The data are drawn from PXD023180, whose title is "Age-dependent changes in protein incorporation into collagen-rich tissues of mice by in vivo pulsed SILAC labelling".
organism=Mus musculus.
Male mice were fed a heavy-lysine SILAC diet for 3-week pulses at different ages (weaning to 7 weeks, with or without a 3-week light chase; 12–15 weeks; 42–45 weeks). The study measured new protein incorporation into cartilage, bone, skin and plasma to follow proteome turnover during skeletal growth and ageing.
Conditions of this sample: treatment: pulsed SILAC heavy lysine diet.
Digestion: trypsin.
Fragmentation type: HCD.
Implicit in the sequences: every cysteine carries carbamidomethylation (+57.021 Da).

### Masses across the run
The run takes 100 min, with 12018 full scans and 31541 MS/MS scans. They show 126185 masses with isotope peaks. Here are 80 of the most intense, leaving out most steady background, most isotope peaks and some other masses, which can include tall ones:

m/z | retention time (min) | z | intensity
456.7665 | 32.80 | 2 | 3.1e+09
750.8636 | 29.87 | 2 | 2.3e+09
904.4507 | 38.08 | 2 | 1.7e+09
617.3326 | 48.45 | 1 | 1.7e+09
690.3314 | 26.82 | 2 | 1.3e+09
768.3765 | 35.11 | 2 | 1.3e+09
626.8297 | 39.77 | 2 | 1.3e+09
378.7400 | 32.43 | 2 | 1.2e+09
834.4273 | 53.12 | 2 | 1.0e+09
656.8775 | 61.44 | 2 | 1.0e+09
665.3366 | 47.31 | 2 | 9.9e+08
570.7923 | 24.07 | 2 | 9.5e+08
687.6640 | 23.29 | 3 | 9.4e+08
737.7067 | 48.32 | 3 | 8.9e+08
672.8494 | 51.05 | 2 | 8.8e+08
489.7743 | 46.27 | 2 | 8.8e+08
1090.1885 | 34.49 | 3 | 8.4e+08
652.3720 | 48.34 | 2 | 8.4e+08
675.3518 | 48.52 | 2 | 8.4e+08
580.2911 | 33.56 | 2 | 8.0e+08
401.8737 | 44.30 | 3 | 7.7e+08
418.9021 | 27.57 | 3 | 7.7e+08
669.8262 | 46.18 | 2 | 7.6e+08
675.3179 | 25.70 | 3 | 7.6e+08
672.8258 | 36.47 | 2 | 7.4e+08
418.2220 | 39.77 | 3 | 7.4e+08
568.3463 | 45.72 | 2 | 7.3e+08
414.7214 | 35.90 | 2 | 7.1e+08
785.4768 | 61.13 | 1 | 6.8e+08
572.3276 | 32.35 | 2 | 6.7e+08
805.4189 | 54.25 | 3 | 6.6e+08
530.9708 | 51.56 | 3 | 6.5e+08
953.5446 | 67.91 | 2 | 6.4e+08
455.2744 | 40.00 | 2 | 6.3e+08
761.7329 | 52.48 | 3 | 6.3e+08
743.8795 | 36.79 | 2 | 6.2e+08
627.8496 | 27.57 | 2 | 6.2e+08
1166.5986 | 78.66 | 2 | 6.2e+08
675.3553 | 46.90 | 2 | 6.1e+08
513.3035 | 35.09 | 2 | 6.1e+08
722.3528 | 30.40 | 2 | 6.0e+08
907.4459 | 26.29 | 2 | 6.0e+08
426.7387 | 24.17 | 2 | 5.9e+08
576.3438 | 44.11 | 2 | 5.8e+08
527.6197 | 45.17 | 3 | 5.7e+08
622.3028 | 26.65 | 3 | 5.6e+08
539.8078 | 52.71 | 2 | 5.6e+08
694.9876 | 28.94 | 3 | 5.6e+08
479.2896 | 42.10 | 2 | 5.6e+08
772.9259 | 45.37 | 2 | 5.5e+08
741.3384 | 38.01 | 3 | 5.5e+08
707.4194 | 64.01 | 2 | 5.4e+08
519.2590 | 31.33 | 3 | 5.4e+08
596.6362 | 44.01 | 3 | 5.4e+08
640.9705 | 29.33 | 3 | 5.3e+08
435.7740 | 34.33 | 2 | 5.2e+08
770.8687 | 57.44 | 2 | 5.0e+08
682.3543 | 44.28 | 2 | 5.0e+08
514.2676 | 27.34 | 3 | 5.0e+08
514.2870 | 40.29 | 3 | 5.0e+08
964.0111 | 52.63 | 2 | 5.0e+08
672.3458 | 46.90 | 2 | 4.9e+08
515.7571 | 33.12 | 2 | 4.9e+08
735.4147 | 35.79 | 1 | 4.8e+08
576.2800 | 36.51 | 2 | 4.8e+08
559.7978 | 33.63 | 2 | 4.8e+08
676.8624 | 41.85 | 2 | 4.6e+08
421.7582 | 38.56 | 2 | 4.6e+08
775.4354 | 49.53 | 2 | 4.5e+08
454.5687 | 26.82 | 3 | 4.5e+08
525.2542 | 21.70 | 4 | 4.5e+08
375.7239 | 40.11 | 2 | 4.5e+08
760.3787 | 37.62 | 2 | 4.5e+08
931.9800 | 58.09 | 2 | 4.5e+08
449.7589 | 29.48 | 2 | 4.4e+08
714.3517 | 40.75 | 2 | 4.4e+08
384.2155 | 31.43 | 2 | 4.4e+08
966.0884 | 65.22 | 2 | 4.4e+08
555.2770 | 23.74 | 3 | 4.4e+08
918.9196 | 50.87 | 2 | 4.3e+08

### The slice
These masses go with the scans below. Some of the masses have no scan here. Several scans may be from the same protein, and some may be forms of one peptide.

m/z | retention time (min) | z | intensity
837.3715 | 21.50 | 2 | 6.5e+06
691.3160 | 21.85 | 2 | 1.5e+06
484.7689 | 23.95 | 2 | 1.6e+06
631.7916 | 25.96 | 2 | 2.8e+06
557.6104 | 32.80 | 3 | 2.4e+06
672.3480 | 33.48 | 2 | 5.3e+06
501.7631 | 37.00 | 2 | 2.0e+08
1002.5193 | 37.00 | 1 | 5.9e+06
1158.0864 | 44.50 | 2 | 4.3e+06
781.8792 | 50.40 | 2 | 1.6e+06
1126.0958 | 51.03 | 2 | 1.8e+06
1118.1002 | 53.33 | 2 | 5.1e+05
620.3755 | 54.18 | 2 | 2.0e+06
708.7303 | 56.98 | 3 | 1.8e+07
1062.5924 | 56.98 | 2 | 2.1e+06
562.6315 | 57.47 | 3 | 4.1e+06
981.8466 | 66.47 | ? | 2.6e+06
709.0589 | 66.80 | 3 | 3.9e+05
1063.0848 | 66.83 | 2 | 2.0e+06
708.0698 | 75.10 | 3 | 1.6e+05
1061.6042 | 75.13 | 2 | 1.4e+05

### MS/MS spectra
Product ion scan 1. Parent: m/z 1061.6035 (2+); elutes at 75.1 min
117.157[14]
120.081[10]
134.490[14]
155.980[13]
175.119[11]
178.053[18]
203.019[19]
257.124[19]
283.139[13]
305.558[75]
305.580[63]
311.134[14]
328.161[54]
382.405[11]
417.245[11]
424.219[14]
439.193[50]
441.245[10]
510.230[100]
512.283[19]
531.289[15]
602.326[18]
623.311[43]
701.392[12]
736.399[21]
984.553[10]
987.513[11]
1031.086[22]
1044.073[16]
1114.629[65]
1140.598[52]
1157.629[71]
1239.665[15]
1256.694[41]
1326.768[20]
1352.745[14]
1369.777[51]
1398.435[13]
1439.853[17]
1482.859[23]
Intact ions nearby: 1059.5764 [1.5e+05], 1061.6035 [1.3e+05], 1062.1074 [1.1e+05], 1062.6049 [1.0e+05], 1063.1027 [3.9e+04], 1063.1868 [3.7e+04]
Marked peaks:
- y(1), 175.119
- y(3), 417.245
- y(4), 531.289
- y(5), 602.326
- y(6), 701.392
- y(8), 987.513
- y(10), 1157.629
- y(11), 1256.694
- y(12), 1369.777
- y(13), 1482.859
- b(3), 257.124
- b(4), 328.161
- y(10)-17, 1140.598
- y(11)-17, 1239.665
- y(12)-17, 1352.745
- b(4)-17, 311.134
- b(5)-17, 439.193
- b(6)-17, 510.230
- b(7)-17, 623.311
- b(8)-17, 736.399
Rank 1: QAGAQALILVGLER(cit)VANLER (prob. 0.85)
Protein: Collagen alpha-3(VI) chain (Col6a3, E9PWQ3)

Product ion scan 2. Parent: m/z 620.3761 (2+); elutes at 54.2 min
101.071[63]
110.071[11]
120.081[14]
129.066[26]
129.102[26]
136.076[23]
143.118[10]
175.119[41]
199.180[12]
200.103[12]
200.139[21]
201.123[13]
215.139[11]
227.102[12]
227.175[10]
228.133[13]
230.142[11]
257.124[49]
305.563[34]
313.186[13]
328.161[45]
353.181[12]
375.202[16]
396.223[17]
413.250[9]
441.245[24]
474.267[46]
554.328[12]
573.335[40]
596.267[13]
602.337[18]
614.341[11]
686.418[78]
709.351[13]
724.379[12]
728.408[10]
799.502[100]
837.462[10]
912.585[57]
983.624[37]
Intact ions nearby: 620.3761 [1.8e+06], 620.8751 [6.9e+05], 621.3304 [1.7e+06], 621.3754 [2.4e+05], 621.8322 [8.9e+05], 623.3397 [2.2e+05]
Marked peaks:
- y(1), 175.119
- y(4), 474.267
- y(5), 573.335
- y(6), 686.418
- y(7), 799.502
- y(8), 912.585
- y(9), 983.624
- b(2), 129.066
- b(3), 257.124
- b(4), 328.161
- b(5), 441.245
- b(6), 554.328
- a(2), 101.071
- a(5), 413.250
- LI-28 internal, 199.180
- AQ internal, 200.103
- LI internal, 227.175
- QAL internal, 313.186
Rank 1: GAQALILVGLER (prob. 0.99)
Protein: Collagen alpha-3(VI) chain (Col6a3, E9PWQ3)

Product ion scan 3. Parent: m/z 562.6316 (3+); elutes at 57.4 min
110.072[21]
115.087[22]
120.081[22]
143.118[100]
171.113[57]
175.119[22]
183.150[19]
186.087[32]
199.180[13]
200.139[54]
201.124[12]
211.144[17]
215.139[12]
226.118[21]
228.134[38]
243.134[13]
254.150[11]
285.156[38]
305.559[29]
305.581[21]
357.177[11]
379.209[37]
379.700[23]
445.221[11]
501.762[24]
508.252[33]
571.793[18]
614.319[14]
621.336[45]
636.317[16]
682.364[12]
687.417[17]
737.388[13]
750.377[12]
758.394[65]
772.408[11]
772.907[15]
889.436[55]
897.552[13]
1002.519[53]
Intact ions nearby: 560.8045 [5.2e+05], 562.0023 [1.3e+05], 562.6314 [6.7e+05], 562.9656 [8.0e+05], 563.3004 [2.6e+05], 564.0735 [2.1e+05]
Marked peaks:
- y(1), 175.119
- y(3), 379.209
- y(4), 508.252
- y(5), 621.336
- y(6), 758.394
- y(6)^2, 379.700
- y(7), 889.436
- y(7)^2, 445.221
- y(8), 1002.519
- y(8)^2, 501.762
- b(2), 171.113
- a(2), 143.118
- LE-28 internal, 215.139
- LE internal, 243.134
- immonium H, 110.072
- immonium F, 120.081
Rank 1: VAN(deam)LERLMHLEFGR (prob. 0.80) / VANLERLMHLEFGR picked at isotope +1 (prob. 0.10)
Deamidation and a 13C precursor both add about 1 Da.
Protein: Collagen alpha-3(VI) chain (Col6a3, E9PWQ3)

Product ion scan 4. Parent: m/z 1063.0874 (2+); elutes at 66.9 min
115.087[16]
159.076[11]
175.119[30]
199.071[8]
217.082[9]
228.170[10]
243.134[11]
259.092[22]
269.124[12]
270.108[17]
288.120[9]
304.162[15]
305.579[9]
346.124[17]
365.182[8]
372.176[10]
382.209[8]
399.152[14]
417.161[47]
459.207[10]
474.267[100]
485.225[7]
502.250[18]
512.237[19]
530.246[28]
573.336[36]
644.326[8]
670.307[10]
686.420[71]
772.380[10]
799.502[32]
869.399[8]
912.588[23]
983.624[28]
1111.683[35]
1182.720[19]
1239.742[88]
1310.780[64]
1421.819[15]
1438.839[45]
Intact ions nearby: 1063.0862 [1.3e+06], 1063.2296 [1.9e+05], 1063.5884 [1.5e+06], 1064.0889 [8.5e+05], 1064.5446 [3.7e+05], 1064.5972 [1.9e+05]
Compared with scan 2, this peptide measures about 885.42 Da heavier. The peaks in common include that scan's y(1), y(4), y(5), y(6), y(7), y(8) and y(9).
Marked peaks:
- y(1), 175.119
- y(2), 304.162
- y(4), 474.267
- y(5), 573.336
- y(6), 686.420
- y(7), 799.502
- y(8), 912.588
- y(9), 983.624
- y(10), 1111.683
- y(11), 1182.720
- y(12), 1239.742
- y(13), 1310.780
- y(14), 1438.839
- b(2), 159.076
- b(3), 288.120
- b(4), 417.161
- b(5), 530.246
- y(14)-17, 1421.819
- b(3)-18, 270.108
- b(4)-18, 399.152
- b(5)-18, 512.237
- b(6)-17, 670.307
- b(8)-17, 869.399
- a(5), 502.250
- SE-18 internal, 199.071
- SE internal, 217.082
- EL internal, 243.134
- EE internal, 259.092
- SEE internal, 346.124
- EEL internal, 372.176
- SEEL internal, 459.207
Rank 1: ASEELR(cit)QAGAQALILVGLER (prob. 0.99)
Protein: Collagen alpha-3(VI) chain (Col6a3, E9PWQ3)

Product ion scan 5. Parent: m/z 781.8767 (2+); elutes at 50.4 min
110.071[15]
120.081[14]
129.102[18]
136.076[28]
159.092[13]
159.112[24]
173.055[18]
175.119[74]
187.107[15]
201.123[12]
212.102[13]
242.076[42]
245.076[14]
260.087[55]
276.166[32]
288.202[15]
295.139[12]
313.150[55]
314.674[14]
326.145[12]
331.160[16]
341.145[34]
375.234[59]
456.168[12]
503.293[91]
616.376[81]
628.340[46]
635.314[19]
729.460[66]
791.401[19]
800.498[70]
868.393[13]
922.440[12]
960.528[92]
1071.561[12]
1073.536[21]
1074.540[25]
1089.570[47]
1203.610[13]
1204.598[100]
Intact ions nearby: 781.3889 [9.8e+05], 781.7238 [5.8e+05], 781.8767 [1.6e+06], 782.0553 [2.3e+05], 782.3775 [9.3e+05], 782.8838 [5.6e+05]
Marked peaks:
- y(1), 175.119
- y(2), 288.202
- y(3), 375.234
- y(4), 503.293
- y(5), 616.376
- y(6), 729.460
- y(7), 800.498
- y(8), 960.528
- y(9), 1089.570
- y(10), 1204.598
- b(2), 173.055
- b(3), 260.087
- y(9)-18, 1071.561
- b(3)-18, 242.076
- b(4)-18, 341.145
- b(5)-18, 456.168
- SV-28 internal, 159.112
- SV internal, 187.107
- SI internal, 201.123
- DQ(deam) internal, 245.076
Rank 1: GDSVDQ(deam)CALIQSIR (prob. 0.99)
Protein: Collagen alpha-3(VI) chain (Col6a3, E9PWQ3)

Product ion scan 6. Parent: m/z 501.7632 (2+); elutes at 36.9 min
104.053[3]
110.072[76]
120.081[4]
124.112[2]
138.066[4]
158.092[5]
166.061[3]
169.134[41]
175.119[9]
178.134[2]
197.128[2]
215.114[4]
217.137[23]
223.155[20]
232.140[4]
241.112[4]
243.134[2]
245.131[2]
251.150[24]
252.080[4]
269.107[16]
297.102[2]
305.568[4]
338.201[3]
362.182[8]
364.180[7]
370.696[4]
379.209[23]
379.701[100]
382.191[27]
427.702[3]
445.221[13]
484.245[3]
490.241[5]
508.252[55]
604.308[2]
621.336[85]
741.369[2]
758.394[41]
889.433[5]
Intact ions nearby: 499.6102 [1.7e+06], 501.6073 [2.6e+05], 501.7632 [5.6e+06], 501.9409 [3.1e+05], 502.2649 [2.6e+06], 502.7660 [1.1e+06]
Marked peaks:
- y(1), 175.119
- y(2), 232.140
- y(3), 379.209
- y(4), 508.252
- y(5), 621.336
- y(6), 758.394
- y(6)^2, 379.701
- y(7), 889.433
- y(7)^2, 445.221
- b(2), 245.131
- b(3), 382.191
- y(1)-17, 158.092
- y(2)-17, 215.114
- y(3)-17, 362.182
- y(4)-18, 490.241
- y(5)-17, 604.308
- y(6)-17, 741.369
- y(6)-18^2, 370.696
- b(3)-18, 364.180
- a(2), 217.137
- HL-28 internal, 223.155
- MH-28 internal, 241.112
- LE internal, 243.134
- HL internal, 251.150
- MH internal, 269.107
- immonium M, 104.053
- immonium H, 110.072
- immonium F, 120.081
Rank 1: LMHLEFGR (prob. 0.99)
Protein: Collagen alpha-3(VI) chain (Col6a3, E9PWQ3)

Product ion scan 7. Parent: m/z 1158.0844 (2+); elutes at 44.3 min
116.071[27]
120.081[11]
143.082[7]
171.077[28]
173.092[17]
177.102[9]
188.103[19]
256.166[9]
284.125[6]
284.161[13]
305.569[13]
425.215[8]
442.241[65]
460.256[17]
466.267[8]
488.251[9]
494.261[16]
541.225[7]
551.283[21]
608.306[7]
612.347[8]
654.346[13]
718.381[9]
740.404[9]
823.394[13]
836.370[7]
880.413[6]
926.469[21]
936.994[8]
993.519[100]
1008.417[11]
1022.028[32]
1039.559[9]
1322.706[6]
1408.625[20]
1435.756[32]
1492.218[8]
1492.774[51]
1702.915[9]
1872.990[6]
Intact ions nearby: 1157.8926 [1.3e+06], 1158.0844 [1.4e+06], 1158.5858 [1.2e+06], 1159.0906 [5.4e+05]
Marked peaks:
- y(4), 442.241
- y(6), 612.347
- y(7), 740.404
- y(9), 926.469
- y(10), 1039.559
- y(13), 1322.706
- y(14), 1435.756
- y(14)^2, 718.381
- y(15), 1492.774
- y(17), 1702.915
- y(19), 1872.990
- y(19)^2, 936.994
- y(20)^2, 993.519
- y(21)^2, 1022.028
- b(9), 823.394
- b(10), 880.413
- y(4)-17, 425.215
- GP(ox)-28 internal, 143.082
- GP(ox) internal, 171.077
- GP(ox)P(ox) internal, 284.125
- IGP(ox) internal, 284.161
- P(ox)P(ox)GPI internal, 494.261
- P(ox)P(ox)GPIG internal, 551.283
Rank 1: GSQGP(ox)P(ox)GPIGP(ox)P(ox)GLIGEQGIP(ox)GPR (prob. 0.70)
Protein: Collagen alpha-3(VI) chain (Col6a3, E9PWQ3), if the peptide is right

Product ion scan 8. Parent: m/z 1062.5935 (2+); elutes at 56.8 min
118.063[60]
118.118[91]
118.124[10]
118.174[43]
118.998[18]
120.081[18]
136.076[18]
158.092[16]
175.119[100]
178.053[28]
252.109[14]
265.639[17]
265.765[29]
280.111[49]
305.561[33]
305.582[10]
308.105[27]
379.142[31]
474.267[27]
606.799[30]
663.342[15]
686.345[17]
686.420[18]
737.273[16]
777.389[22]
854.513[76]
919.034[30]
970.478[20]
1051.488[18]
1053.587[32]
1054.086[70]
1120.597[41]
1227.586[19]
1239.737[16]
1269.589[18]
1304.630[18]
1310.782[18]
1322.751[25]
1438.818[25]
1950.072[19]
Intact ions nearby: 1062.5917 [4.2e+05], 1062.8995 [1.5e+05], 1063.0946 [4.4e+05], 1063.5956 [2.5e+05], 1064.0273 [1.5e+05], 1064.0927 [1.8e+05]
Compared with scan 4, the neutral mass is about 0.99 Da lighter. Shared peaks include scan 4's y(1), y(4), y(6), y(12) and y(13).
Marked peaks:
- y(1), 175.119
- y(4), 474.267
- y(6), 686.420
- y(12), 1239.737
- y(13), 1310.782
- y(16)^2, 854.513
- y(17)^2, 919.034
- b(6), 686.345
- b(12)^2, 606.799
- b(13)^2, 663.342
- b(19), 1950.072
- y(1)-17, 158.092
- precursor-18^2, 1053.587
- precursor-17^2, 1054.086
Rank 1: ASEELRQAGAQALILVGLER (prob. 0.99)
Protein: Collagen alpha-3(VI) chain (Col6a3, E9PWQ3)

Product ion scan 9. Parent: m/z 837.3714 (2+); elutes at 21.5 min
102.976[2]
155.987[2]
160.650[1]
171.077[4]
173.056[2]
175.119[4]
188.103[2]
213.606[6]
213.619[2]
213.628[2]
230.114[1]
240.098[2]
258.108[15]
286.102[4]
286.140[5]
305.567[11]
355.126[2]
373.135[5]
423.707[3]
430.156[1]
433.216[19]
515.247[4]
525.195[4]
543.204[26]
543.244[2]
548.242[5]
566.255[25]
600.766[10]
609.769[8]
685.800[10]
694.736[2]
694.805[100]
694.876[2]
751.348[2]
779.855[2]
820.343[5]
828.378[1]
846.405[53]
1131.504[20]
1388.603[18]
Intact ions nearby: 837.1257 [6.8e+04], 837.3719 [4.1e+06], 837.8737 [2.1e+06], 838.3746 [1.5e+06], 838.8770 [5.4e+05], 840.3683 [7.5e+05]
Marked peaks:
- y(1), 175.119
- y(5), 433.216
- y(6), 548.242
- y(9), 846.405
- y(9)^2, 423.707
- y(12), 1131.504
- y(12)^2, 566.255
- y(13)^2, 609.769
- y(15), 1388.603
- y(15)^2, 694.805
- y(16)^2, 751.348
- y(17)^2, 779.855
- b(2), 173.056
- b(3), 286.140
- b(6), 543.244
- y(13)-18^2, 600.766
- y(15)-18^2, 685.800
- a(6), 515.247
- P(ox)G internal, 171.077
- P(ox)GS-18 internal, 240.098
- P(ox)GS internal, 258.108
- P(ox)GD internal, 286.102
- SP(ox)GD internal, 373.135
- P(ox)GSP(ox)GD internal, 543.204
Rank 1: DGIP(ox)GSP(ox)GDP(ox)GKDGGSGR (prob. 0.75)
Protein: Collagen alpha-3(VI) chain (Col6a3, E9PWQ3), if the peptide is right

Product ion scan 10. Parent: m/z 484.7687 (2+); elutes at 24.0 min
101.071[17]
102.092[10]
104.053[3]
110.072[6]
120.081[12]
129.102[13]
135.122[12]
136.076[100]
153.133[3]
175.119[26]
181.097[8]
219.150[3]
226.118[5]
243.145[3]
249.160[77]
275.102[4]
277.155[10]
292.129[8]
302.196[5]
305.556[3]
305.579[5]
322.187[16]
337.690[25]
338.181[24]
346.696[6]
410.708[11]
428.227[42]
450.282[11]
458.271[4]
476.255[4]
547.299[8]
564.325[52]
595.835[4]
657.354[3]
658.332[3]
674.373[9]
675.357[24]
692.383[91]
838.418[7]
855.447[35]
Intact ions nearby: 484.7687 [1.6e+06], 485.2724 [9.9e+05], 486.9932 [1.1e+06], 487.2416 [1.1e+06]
Marked peaks:
- y(1), 175.119
- y(2), 322.187
- y(3), 450.282
- y(4), 564.325
- y(5), 692.383
- y(5)^2, 346.696
- y(6), 855.447
- y(6)^2, 428.227
- b(2), 277.155
- y(4)-17, 547.299
- y(5)-17, 675.357
- y(5)-17^2, 338.181
- y(6)-17, 838.418
- a(2), 249.160
- precursor-17^2, 476.255
- NK internal, 243.145
- YQ internal, 292.129
- immonium Q, 101.071
- immonium F, 120.081
- immonium Y, 136.076
Rank 1: LYQNKFR (prob. 0.99)
Protein: Collagen alpha-3(VI) chain (Col6a3, E9PWQ3)

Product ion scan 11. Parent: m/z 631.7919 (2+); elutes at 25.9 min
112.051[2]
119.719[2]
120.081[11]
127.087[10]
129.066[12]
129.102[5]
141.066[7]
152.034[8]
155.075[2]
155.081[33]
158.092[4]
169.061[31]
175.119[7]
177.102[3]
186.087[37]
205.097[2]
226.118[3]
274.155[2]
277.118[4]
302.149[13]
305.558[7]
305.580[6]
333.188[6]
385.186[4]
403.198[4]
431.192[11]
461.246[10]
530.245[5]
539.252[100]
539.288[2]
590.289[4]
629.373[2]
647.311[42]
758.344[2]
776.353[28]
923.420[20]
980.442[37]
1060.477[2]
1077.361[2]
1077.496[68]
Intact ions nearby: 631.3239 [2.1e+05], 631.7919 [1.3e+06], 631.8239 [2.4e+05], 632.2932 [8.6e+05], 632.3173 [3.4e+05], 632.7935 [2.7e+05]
Marked peaks:
- y(1), 175.119
- y(3), 333.188
- y(4), 461.246
- y(5), 590.289
- y(6), 647.311
- y(7), 776.353
- y(8), 923.420
- y(9), 980.442
- y(10), 1077.496
- y(10)^2, 539.252
- b(2), 186.087
- y(7)-18, 758.344
- y(10)-17, 1060.477
- y(10)-18^2, 530.245
- b(2)-17, 169.061
- a(2), 158.092
- PG-28 internal, 127.087
- PG internal, 155.081
- GF-28 internal, 177.102
- GF internal, 205.097
- QP internal, 226.118
- FE internal, 277.118
- PGF internal, 302.149
- PGFE internal, 431.192
- immonium F, 120.081
Rank 1: GQPGFEGEQGTR (prob. 0.99)
Protein: Collagen alpha-3(VI) chain (Col6a3, E9PWQ3)

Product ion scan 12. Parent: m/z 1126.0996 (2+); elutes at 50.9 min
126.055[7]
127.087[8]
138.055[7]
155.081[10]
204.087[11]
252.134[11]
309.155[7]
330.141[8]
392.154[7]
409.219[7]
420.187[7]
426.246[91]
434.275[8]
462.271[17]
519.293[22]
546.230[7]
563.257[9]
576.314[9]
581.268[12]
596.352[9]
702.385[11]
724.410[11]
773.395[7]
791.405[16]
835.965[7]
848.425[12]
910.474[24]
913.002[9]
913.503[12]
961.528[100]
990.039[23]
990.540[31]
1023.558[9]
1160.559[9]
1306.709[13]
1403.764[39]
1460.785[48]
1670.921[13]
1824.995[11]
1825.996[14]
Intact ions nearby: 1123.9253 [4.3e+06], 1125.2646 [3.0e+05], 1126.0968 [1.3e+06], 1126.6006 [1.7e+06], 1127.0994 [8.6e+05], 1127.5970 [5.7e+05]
Marked peaks:
- y(4), 426.246
- y(6), 596.352
- y(7), 724.410
- y(9), 910.474
- y(10), 1023.558
- y(13), 1306.709
- y(14), 1403.764
- y(14)^2, 702.385
- y(15), 1460.785
- y(17), 1670.921
- y(17)^2, 835.965
- y(19), 1824.995
- y(19)^2, 913.002
- y(20)^2, 961.528
- y(21)^2, 990.039
- b(4), 330.141
- b(7), 581.268
- b(9), 791.405
- b(10), 848.425
- y(4)-17, 409.219
- b(7)-18, 563.257
- b(9)-18, 773.395
- GP-28 internal, 127.087
- GP internal, 155.081
- GPP internal, 252.134
- GPPG internal, 309.155
- PPGPI internal, 462.271
- PPGPIG internal, 519.293
- y(19)^2 iso1, 913.503
- y(21)^2 iso1, 990.540
- y(19) iso1, 1825.996
Rank 1: GSQGPPGPIGPP(ox)GLIGEQGIPGPR (prob. 0.40)
Protein: Collagen alpha-3(VI) chain (Col6a3, E9PWQ3), if the peptide is right

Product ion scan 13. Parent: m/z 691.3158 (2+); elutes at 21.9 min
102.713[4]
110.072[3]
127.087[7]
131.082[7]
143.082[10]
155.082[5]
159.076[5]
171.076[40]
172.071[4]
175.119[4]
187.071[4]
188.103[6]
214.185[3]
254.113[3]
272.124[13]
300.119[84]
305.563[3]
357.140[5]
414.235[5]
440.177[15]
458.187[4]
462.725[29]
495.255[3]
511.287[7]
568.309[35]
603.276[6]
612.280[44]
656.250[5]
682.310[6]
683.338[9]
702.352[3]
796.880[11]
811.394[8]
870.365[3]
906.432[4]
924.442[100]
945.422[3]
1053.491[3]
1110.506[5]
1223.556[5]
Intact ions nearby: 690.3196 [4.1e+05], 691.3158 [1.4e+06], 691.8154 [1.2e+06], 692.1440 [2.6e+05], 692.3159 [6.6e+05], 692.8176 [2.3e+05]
Marked peaks:
- y(4), 414.235
- y(5), 511.287
- y(6), 568.309
- y(7), 683.338
- y(9), 811.394
- y(10), 924.442
- y(10)^2, 462.725
- y(11), 1053.491
- y(12), 1110.506
- y(13), 1223.556
- y(13)^2, 612.280
- b(2), 159.076
- b(3), 272.124
- b(5), 458.187
- y(10)-18, 906.432
- y(13)-18^2, 603.276
- b(3)-18, 254.113
- b(5)-18, 440.177
- a(2), 131.082
- precursor-18^2, 682.310
- GP-28 internal, 127.087
- P(ox)G-28 internal, 143.082
- GP internal, 155.082
- P(ox)G internal, 171.076
- GE internal, 187.071
- P(ox)GE internal, 300.119
- GEP(ox)G internal, 357.140
Rank 1: GTP(ox)GEP(ox)GADGPP(ox)GPK (prob. 0.70)
Protein: Collagen alpha-3(VI) chain (Col6a3, E9PWQ3), if the peptide is right

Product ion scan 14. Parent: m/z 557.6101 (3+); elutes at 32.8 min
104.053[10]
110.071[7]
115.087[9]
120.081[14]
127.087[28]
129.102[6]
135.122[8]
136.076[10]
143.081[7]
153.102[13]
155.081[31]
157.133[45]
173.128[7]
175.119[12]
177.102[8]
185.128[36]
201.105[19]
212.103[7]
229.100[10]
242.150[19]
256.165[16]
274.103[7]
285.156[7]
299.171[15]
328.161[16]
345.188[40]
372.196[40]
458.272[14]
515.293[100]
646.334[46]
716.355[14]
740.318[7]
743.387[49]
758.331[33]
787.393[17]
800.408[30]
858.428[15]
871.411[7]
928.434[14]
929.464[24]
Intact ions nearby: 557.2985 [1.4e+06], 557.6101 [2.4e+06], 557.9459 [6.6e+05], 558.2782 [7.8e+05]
Marked peaks:
- y(1), 175.119
- y(3), 345.188
- y(4), 458.272
- y(5), 515.293
- y(6), 646.334
- y(7), 743.387
- y(7)^2, 372.196
- y(8), 800.408
- b(3), 299.171
- b(8), 758.331
- b(9), 871.411
- b(10), 928.434
- y(3)-17, 328.161
- b(8)-18, 740.318
- a(2), 143.081
- GP-28 internal, 127.087
- GP internal, 155.081
- PM-28 internal, 201.105
- PM internal, 229.100
- P(ox)K internal, 242.150
- TGD internal, 274.103
- immonium M, 104.053
Rank 1: GP(ox)KGETGDIGPMGLP(ox)GR (prob. 0.50)
Protein: Collagen alpha-3(VI) chain (Col6a3, E9PWQ3), if the peptide is right

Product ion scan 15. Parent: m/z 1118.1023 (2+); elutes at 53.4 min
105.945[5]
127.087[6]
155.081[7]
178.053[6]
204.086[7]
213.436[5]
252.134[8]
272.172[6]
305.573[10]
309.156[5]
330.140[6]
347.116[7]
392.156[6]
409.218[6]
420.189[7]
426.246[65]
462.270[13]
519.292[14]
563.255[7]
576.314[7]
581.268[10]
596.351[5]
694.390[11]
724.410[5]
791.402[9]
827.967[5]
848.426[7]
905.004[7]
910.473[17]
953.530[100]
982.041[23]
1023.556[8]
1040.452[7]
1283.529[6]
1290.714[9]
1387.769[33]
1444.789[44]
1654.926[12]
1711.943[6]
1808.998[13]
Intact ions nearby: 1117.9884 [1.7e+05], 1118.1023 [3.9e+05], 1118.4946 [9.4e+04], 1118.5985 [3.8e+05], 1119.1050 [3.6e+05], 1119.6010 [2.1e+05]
Marked peaks:
- y(2), 272.172
- y(4), 426.246
- y(6), 596.351
- y(7), 724.410
- y(9), 910.473
- y(10), 1023.556
- y(13), 1290.714
- y(14), 1387.769
- y(14)^2, 694.390
- y(15), 1444.789
- y(17), 1654.926
- y(17)^2, 827.967
- y(18), 1711.943
- y(19), 1808.998
- y(19)^2, 905.004
- y(20)^2, 953.530
- y(21)^2, 982.041
- b(4), 330.140
- b(7), 581.268
- b(9), 791.402
- b(10), 848.426
- y(4)-17, 409.218
- b(7)-18, 563.255
- GP-28 internal, 127.087
- GP internal, 155.081
- GPP internal, 252.134
- GPPG internal, 309.156
- PPGPI internal, 462.270
- PPGPIG internal, 519.292
Rank 1: GSQGPPGPIGPPGLIGEQGIPGPR (prob. 0.99)
Protein: Collagen alpha-3(VI) chain (Col6a3, E9PWQ3)

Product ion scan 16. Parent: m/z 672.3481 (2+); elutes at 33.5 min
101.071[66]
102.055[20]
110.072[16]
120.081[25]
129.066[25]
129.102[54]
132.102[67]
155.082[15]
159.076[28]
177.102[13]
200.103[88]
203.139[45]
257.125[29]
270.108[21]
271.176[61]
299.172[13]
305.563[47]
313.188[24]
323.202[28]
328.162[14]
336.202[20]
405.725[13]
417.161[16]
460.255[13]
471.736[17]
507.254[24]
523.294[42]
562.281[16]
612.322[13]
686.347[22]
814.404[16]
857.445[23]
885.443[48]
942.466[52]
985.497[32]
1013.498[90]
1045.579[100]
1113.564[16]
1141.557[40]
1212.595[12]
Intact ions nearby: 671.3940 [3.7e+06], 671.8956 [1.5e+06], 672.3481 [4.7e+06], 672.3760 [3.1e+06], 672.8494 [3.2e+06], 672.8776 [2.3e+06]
Marked peaks:
- y(1), 132.102
- y(2), 203.139
- b(2), 159.076
- b(4), 417.161
- b(6), 686.347
- b(7), 814.404
- b(8), 885.443
- b(9), 942.466
- b(9)^2, 471.736
- b(10), 1013.498
- b(10)^2, 507.254
- b(11), 1141.557
- b(12), 1212.595
- y(3)-18, 313.188
- b(3)-18, 270.108
- b(11)-18^2, 562.281
- a(8), 857.445
- a(10), 985.497
- a(11), 1113.564
- AGA internal, 200.103
- QAG internal, 257.125
- QAGA internal, 328.162
- immonium Q, 101.071
- immonium E, 102.055
Rank 1: ASEELRQAGAQAL (prob. 0.99)
Protein: Collagen alpha-3(VI) chain (Col6a3, E9PWQ3)

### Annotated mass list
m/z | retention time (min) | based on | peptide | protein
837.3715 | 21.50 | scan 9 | DGIP(ox)GSP(ox)GDP(ox)GKDGGSGR (uncertain) | Col6a3, if the peptide is right
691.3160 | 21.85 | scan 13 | GTP(ox)GEP(ox)GADGPP(ox)GPK (uncertain) | Col6a3, if the peptide is right
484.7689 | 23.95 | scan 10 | LYQNKFR | Col6a3
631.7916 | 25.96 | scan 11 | GQPGFEGEQGTR | Col6a3
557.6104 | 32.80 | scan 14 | GP(ox)KGETGDIGPMGLP(ox)GR (uncertain) | Col6a3, if the peptide is right
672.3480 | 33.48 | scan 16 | ASEELRQAGAQAL | Col6a3
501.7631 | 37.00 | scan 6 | LMHLEFGR | Col6a3
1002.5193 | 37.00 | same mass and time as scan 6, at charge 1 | LMHLEFGR | Col6a3
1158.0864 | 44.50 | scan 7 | GSQGP(ox)P(ox)GPIGP(ox)P(ox)GLIGEQGIP(ox)GPR (uncertain) | Col6a3, if the peptide is right
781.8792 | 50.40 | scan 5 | GDSVDQ(deam)CALIQSIR | Col6a3
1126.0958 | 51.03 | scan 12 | GSQGPPGPIGPP(ox)GLIGEQGIPGPR (only a guess) | Col6a3, if the peptide is right
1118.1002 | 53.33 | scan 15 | GSQGPPGPIGPPGLIGEQGIPGPR | Col6a3
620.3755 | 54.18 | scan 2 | GAQALILVGLER | Col6a3
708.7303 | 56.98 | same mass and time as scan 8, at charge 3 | ASEELRQAGAQALILVGLER | Col6a3
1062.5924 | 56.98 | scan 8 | ASEELRQAGAQALILVGLER | Col6a3
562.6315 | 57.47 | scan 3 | VAN(deam)LERLMHLEFGR (uncertain) | Col6a3
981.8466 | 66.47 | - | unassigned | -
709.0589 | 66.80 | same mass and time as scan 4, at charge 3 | ASEELR(cit)QAGAQALILVGLER | Col6a3
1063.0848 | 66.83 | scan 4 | ASEELR(cit)QAGAQALILVGLER | Col6a3
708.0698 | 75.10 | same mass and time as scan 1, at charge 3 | QAGAQALILVGLER(cit)VANLER | Col6a3
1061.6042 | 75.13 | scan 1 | QAGAQALILVGLER(cit)VANLER | Col6a3

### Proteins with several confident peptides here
- Scans 1, 2, 3, 4, 5, 6, 8, 10, 11, 15 and 16: 10 peptides of Collagen alpha-3(VI) chain (Col6a3, E9PWQ3). These scans cover residues 1929-1935, 1962-1995, 2213-2248 and 2368-2381 of its 3284 residues. Scans 7, 9, 12, 13 and 14 may belong here too.